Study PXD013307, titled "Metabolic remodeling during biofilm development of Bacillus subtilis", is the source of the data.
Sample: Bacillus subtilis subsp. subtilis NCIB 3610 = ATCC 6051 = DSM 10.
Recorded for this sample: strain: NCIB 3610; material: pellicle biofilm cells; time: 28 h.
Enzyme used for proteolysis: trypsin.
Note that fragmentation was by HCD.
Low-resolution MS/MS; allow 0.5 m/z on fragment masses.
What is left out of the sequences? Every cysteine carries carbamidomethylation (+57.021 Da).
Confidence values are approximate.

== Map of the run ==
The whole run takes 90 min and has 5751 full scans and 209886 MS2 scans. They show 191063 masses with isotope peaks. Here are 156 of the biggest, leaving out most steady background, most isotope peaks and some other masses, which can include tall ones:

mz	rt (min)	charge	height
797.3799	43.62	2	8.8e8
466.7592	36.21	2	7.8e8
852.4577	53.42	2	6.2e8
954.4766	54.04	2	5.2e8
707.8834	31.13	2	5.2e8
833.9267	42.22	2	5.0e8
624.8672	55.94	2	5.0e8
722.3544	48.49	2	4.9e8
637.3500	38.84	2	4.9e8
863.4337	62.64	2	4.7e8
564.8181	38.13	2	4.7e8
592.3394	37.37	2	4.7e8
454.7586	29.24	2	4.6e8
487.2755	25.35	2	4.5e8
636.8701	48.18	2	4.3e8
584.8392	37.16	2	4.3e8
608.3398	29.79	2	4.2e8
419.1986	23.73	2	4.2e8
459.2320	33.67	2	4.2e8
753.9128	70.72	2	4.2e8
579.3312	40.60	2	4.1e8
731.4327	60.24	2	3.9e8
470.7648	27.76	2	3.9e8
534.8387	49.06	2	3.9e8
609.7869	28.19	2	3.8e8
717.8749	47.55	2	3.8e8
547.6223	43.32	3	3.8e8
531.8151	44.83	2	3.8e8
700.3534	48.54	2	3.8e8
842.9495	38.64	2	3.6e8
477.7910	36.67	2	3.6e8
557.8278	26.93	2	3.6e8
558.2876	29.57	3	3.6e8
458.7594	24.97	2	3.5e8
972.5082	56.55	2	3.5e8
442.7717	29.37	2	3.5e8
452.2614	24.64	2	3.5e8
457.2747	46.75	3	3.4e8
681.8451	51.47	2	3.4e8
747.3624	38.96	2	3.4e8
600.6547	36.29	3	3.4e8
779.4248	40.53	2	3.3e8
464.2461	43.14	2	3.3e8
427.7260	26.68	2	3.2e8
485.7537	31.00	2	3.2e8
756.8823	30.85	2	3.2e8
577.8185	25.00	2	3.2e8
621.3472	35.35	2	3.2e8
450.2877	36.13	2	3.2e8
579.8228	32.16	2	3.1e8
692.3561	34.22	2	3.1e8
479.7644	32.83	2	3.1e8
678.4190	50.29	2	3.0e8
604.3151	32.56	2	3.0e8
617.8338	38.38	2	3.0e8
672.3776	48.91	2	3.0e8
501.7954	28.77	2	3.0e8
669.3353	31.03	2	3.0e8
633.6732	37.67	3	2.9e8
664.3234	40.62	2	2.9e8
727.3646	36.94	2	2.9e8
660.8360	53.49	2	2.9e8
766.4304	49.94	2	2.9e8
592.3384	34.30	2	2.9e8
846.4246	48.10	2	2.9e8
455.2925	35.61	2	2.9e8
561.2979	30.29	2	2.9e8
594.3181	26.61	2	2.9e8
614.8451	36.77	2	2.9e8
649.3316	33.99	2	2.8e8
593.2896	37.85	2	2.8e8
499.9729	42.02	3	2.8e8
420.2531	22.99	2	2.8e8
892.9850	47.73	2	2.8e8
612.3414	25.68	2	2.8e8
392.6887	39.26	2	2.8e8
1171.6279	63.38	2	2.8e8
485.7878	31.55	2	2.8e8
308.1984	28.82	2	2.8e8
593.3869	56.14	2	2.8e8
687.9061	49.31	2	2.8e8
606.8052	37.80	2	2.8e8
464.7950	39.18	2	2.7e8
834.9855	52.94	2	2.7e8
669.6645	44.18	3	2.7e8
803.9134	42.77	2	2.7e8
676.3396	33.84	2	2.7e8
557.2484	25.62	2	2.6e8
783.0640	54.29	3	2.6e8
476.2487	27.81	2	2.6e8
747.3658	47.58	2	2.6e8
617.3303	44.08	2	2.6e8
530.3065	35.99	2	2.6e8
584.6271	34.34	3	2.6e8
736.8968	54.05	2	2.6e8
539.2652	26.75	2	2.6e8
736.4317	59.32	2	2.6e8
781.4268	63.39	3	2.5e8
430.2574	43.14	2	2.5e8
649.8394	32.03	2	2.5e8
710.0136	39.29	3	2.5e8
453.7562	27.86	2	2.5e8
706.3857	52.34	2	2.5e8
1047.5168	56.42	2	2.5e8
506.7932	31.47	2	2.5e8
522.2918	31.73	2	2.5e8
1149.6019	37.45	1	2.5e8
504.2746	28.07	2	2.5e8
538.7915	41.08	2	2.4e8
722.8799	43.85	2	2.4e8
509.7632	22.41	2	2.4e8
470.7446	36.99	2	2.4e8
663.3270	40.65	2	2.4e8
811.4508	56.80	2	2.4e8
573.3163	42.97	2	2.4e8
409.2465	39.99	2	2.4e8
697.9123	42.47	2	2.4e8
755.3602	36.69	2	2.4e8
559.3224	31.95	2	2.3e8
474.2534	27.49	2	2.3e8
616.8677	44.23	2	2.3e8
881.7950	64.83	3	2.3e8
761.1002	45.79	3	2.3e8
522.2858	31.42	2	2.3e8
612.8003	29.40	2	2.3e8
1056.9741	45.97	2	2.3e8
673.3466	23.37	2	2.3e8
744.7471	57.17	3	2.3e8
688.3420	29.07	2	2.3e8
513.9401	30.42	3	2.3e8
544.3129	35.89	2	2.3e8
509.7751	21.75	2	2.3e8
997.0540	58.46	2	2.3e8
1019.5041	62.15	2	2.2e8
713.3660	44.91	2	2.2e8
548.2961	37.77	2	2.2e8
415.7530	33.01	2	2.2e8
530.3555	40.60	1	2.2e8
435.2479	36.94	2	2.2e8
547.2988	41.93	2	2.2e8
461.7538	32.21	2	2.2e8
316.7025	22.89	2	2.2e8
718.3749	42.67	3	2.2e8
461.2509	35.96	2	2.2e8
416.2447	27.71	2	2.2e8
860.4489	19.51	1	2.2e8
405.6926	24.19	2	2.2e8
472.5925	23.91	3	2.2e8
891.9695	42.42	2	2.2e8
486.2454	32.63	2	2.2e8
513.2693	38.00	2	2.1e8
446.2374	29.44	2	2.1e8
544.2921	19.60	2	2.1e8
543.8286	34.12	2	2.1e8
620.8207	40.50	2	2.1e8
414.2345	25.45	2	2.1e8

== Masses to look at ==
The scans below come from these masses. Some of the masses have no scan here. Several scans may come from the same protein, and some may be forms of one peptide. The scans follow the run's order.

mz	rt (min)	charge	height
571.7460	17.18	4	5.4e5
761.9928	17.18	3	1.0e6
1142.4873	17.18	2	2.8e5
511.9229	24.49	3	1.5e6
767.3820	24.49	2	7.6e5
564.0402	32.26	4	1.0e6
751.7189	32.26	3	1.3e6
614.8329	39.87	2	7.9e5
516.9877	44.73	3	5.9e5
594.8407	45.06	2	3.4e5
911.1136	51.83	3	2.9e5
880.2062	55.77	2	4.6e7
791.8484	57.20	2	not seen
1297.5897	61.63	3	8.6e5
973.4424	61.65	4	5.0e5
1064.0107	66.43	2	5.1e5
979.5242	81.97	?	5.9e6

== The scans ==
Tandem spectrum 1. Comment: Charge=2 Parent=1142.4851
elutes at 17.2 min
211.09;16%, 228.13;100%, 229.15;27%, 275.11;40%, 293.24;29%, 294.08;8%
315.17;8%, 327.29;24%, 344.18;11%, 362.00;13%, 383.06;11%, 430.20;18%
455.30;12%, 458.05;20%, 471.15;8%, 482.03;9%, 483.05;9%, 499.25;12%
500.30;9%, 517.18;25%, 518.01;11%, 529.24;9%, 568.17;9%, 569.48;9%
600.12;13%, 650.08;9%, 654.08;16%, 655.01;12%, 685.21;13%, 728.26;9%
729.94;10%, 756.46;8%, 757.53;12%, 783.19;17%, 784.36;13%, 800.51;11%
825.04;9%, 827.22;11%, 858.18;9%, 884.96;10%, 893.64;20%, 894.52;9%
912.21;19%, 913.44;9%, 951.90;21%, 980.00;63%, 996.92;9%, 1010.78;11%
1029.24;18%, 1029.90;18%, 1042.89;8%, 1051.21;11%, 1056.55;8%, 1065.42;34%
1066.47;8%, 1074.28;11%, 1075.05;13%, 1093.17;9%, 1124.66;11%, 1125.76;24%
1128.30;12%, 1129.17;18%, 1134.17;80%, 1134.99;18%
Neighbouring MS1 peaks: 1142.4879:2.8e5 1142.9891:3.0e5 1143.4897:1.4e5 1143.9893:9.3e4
Shortlist:
* VQVGDADAASNQSEEEHSHHH: high, 99%
Peak assignments: 293.24 is y2+; 430.20 is y3+; 517.18 is y4+; 654.08 is y5+; 783.19 is y6+; 912.21 is y7+; 1128.30 is y9+; 800.51 is y14++; 1093.17 is y20++; 228.13 is b2+; 327.29 is b3+; 499.25 is b5+; 685.21 is b7+; 756.46 is b8+; 827.22 is b9+; 1065.42 is b20++; 275.11 is y2-H2O+; 211.09 is b2-NH3+; 471.15 is a5+; 728.26 is a8+; 518.01 is y4+ isotope

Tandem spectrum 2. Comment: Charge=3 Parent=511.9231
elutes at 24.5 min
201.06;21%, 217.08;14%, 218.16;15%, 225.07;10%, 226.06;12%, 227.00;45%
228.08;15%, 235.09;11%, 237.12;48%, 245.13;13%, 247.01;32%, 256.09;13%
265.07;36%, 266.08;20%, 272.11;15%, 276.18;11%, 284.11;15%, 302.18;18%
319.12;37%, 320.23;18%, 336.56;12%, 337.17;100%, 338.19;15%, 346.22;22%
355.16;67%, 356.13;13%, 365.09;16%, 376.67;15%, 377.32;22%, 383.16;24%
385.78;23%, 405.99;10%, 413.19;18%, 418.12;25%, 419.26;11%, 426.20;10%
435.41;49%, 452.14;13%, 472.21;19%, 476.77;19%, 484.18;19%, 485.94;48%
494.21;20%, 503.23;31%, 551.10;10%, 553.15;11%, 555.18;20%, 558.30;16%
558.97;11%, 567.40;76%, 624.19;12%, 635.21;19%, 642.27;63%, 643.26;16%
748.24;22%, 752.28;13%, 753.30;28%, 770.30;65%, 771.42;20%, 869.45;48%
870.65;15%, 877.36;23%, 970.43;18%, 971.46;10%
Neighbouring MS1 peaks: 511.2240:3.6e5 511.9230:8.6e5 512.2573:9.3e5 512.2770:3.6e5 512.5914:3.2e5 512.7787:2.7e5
Shortlist:
* EDGVYTVQSHVTAK: high, 99%
Peak assignments: 218.16 is y2+; 319.12 is y3+; 418.12 is y4+; 555.18 is y5+; 642.27 is y6+; 770.30 is y7+; 385.78 is y7++; 869.45 is y8+; 435.41 is y8++; 970.43 is y9+; 485.94 is y9++; 567.40 is y10++; 227.00 is b2-H2O+; 217.08 is a2+; 201.06 is y2-NH3+ or b4++; 383.16 is b4-H2O+ or b7++; 643.26 is y6+ isotope; 771.42 is y7+ isotope; 870.65 is y8+ isotope; 971.46 is y9+ isotope

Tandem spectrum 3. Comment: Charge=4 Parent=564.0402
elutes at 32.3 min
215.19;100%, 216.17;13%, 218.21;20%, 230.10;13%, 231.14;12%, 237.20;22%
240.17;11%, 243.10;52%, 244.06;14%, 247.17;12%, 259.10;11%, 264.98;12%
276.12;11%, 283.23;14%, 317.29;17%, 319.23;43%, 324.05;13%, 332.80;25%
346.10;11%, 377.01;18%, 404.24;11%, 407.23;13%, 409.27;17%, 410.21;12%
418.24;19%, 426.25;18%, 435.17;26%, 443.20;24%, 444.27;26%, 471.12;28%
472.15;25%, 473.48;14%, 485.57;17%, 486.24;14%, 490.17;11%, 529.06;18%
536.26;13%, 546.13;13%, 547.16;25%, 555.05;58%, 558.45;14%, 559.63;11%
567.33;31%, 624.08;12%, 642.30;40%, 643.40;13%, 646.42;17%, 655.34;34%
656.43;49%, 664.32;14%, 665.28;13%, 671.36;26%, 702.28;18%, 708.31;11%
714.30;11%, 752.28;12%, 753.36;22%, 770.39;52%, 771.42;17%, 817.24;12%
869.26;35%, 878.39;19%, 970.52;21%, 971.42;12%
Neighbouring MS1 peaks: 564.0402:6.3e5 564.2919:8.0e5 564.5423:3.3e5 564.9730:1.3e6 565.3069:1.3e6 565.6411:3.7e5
Against scan 2, this peptide measures about 719.38 Da heavier. Shared peaks include that scan's y2+, y3+, y4+, y6+, y7+, y9+ and y10++.
Shortlist:
* LETTFKEDGVYTVQSHVTAK: high, 99%
Peak assignments: 218.21 is y2+; 319.23 is y3+; 418.24 is y4+; 642.30 is y6+; 770.39 is y7+; 970.52 is y9+; 567.33 is y10++; 243.10 is b2+; 753.36 is y7-NH3+; 215.19 is a2+; 643.40 is y6+ isotope; 771.42 is y7+ isotope; 971.42 is y9+ isotope

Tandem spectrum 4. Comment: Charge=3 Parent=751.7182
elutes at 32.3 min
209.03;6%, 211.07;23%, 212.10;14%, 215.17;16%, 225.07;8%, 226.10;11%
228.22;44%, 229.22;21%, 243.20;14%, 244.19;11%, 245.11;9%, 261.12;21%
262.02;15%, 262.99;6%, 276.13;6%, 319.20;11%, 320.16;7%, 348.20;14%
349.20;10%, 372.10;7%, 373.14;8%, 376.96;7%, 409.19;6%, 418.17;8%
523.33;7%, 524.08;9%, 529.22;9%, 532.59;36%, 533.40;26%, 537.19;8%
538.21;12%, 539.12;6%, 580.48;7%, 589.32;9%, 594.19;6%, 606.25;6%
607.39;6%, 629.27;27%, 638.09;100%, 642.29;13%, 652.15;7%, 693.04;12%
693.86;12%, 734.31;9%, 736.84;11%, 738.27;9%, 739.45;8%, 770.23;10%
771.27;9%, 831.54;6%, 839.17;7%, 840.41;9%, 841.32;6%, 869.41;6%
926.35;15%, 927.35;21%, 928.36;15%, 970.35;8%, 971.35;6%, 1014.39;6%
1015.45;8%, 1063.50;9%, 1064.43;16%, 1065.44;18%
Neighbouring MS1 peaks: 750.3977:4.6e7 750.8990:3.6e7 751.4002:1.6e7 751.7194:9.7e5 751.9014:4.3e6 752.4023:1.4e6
Same neutral mass as scan 3, at another charge and at about the same time. Shared peaks include scan 3's b2+, y3+, y4+, y7+ and y9+.
Shortlist:
* LETTFKEDGVYTVQSHVTAK: fairly high, 90%
Peak assignments: 319.20 is y3+; 418.17 is y4+; 770.23 is y7+; 869.41 is y8+; 970.35 is y9+; 243.20 is b2+; 693.04 is b12++; 225.07 is b2-H2O+; 215.17 is a2+; 642.29 is y6+ or b11++

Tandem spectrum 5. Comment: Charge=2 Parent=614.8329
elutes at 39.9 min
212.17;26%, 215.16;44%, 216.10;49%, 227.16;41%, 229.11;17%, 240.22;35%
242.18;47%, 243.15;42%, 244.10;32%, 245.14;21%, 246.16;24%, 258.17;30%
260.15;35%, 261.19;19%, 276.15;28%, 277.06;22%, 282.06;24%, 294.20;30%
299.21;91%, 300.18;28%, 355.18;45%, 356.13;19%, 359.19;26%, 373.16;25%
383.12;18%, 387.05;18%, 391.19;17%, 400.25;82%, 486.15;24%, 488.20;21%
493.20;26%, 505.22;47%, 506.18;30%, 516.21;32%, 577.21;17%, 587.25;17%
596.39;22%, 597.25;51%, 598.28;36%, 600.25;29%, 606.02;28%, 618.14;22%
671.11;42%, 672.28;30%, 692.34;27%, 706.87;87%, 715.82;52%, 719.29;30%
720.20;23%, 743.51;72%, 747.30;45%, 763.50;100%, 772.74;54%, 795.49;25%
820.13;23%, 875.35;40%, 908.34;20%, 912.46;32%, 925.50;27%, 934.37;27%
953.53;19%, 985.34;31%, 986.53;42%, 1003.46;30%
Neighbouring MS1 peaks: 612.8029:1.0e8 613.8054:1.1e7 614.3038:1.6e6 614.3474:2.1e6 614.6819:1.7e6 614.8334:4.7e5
Shortlist:
* TGGTGYGLYLVK: low, 55%
Peak assignments: 246.16 is y2+; 359.19 is y3+; 692.34 is y6+; 912.46 is y8+; 216.10 is b3+; 229.11 is y2-NH3+; 606.02 is precursor-H2O++

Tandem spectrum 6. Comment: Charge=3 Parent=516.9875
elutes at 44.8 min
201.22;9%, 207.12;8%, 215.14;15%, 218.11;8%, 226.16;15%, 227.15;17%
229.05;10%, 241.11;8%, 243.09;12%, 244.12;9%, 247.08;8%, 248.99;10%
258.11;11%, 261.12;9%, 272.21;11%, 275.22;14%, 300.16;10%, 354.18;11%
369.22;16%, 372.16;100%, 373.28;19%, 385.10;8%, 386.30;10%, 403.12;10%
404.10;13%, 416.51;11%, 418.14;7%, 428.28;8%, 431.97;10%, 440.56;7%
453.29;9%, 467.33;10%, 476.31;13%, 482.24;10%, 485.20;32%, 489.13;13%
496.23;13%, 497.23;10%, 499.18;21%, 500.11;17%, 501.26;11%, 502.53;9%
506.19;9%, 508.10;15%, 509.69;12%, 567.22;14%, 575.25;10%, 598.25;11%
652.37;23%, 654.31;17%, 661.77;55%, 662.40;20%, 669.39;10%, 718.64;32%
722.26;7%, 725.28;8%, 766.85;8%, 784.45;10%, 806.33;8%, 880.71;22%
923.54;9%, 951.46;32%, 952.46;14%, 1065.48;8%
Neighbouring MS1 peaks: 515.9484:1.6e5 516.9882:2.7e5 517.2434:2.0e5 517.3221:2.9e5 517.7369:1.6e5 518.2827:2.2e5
Shortlist: no peptide assigned

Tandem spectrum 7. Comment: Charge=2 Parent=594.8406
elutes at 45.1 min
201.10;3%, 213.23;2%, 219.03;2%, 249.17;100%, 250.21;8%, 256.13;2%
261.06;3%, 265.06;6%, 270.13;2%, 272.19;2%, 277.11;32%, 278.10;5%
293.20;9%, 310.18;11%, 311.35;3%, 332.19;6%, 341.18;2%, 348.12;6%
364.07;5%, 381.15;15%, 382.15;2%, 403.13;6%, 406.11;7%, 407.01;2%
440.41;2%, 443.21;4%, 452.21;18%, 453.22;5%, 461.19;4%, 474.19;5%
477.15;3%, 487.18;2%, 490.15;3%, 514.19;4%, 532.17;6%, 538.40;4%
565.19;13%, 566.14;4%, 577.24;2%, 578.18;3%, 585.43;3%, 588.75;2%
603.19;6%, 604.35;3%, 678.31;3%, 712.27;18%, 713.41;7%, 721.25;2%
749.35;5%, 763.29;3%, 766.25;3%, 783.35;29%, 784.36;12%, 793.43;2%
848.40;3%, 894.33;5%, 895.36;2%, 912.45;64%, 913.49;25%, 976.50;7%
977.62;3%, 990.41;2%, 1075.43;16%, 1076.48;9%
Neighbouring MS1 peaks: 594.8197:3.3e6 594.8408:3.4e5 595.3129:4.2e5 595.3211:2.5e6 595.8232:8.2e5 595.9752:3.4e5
Shortlist:
* VIGAVAIFQDR: fairly high, 90%
Peak assignments: 565.19 is y4+; 678.31 is y5+; 749.35 is y6+; 848.40 is y7+; 976.50 is y9+; 213.23 is b2+; 270.13 is b3+; 341.18 is b4+; 440.41 is b5+; 272.19 is y2-H2O+; 566.14 is y4+ isotope; 977.62 is y9+ isotope

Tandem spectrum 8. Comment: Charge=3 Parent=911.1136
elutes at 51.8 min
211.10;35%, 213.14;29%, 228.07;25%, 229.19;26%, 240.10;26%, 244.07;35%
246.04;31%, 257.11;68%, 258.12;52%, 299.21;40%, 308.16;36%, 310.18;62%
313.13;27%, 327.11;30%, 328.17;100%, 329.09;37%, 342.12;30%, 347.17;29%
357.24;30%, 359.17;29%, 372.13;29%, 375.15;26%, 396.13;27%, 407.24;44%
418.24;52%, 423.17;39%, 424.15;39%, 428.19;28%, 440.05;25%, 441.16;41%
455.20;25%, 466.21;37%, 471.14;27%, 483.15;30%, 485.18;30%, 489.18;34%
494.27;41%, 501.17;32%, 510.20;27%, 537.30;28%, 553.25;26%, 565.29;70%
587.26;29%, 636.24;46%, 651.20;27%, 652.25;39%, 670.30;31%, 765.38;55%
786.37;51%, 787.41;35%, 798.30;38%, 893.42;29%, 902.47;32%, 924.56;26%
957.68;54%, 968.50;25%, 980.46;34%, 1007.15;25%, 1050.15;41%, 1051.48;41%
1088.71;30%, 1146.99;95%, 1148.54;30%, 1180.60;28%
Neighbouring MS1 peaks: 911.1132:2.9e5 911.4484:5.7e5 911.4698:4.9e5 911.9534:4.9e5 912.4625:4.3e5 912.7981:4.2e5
Shortlist: not identified

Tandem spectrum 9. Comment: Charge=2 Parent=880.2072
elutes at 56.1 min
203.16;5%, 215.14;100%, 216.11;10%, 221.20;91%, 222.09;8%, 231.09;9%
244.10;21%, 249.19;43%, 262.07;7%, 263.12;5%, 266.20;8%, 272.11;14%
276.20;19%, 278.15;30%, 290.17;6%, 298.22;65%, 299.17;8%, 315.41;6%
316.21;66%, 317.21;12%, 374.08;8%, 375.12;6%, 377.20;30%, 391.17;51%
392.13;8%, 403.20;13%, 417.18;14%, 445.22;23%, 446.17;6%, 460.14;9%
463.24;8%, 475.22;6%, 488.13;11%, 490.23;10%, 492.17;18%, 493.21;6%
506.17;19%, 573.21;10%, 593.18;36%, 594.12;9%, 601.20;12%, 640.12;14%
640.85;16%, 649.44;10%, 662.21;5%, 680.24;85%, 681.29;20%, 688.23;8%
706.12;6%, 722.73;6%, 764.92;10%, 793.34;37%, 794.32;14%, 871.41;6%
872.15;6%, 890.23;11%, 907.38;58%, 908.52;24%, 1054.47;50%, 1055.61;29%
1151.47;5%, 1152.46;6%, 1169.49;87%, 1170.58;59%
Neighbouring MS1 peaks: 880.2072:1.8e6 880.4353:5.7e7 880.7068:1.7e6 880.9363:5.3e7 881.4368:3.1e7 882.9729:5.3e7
Shortlist: none found

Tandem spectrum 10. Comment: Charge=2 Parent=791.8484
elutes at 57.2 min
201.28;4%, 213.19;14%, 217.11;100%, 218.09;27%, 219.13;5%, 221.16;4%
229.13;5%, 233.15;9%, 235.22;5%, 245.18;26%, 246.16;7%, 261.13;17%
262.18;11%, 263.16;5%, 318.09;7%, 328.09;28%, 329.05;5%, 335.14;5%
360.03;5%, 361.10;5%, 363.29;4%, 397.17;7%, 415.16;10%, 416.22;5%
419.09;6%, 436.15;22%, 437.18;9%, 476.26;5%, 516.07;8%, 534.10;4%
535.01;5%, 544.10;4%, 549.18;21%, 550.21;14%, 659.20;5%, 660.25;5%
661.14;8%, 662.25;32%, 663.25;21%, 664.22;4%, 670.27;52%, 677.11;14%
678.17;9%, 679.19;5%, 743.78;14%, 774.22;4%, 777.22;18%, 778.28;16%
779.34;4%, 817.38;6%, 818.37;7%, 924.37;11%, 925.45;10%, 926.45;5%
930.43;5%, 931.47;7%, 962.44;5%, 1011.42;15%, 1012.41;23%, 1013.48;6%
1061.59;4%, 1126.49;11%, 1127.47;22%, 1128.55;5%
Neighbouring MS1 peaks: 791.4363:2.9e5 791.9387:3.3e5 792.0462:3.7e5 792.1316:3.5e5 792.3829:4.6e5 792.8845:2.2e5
Shortlist: none found

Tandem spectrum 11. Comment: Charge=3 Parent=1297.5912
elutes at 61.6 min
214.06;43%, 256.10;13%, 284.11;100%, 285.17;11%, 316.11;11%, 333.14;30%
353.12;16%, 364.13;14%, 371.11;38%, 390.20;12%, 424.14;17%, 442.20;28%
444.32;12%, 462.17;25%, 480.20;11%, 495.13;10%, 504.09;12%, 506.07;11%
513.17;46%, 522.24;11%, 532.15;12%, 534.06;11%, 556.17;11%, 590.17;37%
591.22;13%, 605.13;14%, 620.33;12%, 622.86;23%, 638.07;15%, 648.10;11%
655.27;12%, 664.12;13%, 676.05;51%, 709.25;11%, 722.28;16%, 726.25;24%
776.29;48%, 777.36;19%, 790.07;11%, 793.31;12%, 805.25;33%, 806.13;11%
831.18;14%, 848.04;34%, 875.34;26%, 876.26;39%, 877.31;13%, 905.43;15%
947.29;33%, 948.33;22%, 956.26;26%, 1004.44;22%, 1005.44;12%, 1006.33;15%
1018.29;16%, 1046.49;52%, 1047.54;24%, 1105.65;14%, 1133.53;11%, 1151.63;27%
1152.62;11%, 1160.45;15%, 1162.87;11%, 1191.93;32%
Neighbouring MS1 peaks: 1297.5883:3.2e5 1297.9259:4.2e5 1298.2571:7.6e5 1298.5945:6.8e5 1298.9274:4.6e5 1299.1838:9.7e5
Shortlist:
* VNPGESAAYEAAVSYGDEAVTDADEVEFEVWKEGEK: high, 99%
Peak assignments: 333.14 is y3+; 462.17 is y4+; 590.17 is y5+; 776.29 is y6+; 875.34 is y7+; 1004.44 is y8+; 1151.63 is y9+; 848.04 is y14++; 1105.65 is y19++; 1162.87 is y20++; 214.06 is b2+; 655.27 is b7+; 726.25 is b8+; 1018.29 is b10+; 1160.45 is b12+; 316.11 is y3-NH3+; 1133.53 is y9-H2O+; 480.20 is b5-NH3+; 709.25 is b8-NH3+; 556.17 is a6+; 1191.93 is b24++ or y21++; 591.22 is y5+ isotope; 777.36 is y6+ isotope; 1005.44 is y8+ isotope; 1152.62 is y9+ isotope

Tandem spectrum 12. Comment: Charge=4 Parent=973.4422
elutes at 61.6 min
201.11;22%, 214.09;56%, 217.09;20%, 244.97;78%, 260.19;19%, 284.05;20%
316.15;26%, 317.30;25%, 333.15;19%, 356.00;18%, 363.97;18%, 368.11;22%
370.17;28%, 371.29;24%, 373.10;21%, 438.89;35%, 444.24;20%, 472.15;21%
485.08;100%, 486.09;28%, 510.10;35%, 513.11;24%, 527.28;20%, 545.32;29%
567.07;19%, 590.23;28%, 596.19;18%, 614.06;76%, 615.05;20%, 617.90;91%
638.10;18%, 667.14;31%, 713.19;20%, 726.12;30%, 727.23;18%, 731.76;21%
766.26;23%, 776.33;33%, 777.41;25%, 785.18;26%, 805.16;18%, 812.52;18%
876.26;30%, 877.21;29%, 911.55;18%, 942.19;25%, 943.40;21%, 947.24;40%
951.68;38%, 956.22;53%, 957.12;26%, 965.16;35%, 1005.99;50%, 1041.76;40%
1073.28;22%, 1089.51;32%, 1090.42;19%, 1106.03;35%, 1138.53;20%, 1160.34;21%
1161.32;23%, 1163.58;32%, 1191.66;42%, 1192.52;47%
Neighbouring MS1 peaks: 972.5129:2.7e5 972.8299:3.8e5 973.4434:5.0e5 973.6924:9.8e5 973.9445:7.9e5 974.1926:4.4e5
The same neutral mass as scan 11, at another charge and at about the same time. Shared peaks include scan 11's b2+, b8+, b12+, y3+, y5+ and y6+.
Shortlist:
* VNPGESAAYEAAVSYGDEAVTDADEVEFEVWKEGEK: fairly high, 90%
Peak assignments: 333.15 is y3+; 590.23 is y5+; 776.33 is y6+; 812.52 is y13++; 1191.66 is y21++; 214.09 is b2+; 368.11 is b4+; 726.12 is b8+; 1089.51 is b11+; 1160.34 is b12+; 1041.76 is b21++; 316.15 is y3-NH3+; 444.24 is y4-H2O+; 727.23 is b8+ isotope; 1090.42 is b11+ isotope

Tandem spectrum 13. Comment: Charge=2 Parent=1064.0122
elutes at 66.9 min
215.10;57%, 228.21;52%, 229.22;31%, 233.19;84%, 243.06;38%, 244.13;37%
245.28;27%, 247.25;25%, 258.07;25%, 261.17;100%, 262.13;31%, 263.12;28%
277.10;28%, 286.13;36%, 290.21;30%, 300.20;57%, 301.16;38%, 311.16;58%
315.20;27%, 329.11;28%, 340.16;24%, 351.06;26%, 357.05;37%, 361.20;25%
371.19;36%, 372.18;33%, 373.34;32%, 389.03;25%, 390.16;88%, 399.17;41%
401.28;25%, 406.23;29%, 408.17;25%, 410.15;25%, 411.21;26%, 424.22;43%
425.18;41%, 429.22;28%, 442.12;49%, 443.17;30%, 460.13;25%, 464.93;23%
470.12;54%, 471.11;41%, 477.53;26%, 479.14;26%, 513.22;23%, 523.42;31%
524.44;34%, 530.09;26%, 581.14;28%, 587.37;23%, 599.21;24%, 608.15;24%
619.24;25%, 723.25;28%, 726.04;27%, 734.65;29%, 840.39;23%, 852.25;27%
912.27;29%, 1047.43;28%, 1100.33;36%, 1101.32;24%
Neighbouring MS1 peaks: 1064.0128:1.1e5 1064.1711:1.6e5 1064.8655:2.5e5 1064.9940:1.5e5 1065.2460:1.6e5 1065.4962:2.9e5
Shortlist:
* TVYDLLM[Oxidation]NDQELGNLMNK: very low, 25%
* TVYDLLMNDQELGNLM[Oxidation]NK: very low, 10%
The doubt is over which residue is modified.
Peak assignments (top candidate): 261.17 is y2+; 619.24 is y5+; 479.14 is b4+; 852.25 is b7+; 243.06 is y2-H2O+

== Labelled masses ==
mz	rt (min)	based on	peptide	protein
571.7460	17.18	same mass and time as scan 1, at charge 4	VQVGDADAASNQSEEEHSHHH	ytkA
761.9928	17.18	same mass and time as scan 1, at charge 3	VQVGDADAASNQSEEEHSHHH	ytkA
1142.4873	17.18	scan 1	VQVGDADAASNQSEEEHSHHH	ytkA
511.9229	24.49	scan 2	EDGVYTVQSHVTAK	ytkA
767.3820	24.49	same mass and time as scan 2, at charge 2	EDGVYTVQSHVTAK	ytkA
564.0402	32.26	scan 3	LETTFKEDGVYTVQSHVTAK	ytkA
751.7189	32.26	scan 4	LETTFKEDGVYTVQSHVTAK	ytkA
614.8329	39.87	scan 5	TGGTGYGLYLVK (uncertain)	dctS, if the peptide is right
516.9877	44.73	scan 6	unlabelled	-
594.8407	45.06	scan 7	VIGAVAIFQDR	dctS
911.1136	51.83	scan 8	unlabelled	-
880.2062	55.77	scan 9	unlabelled	-
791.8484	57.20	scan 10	unlabelled	-
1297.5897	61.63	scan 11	VNPGESAAYEAAVSYGDEAVTDADEVEFEVWKEGEK	ytkA
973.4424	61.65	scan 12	VNPGESAAYEAAVSYGDEAVTDADEVEFEVWKEGEK	ytkA
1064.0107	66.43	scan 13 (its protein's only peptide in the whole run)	TVYDLLM[Oxidation]NDQELGNLMNK (only a guess)	zpbC, if the peptide is right (rests on one peptide)
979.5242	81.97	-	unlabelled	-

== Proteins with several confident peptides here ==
- Scans 1, 2, 3, 4, 11 and 12: 4 peptides of Uncharacterized protein YtkA (ytkA, P40768). These scans cover residues 44-79, 96-115 and 125-145 of its 145 residues.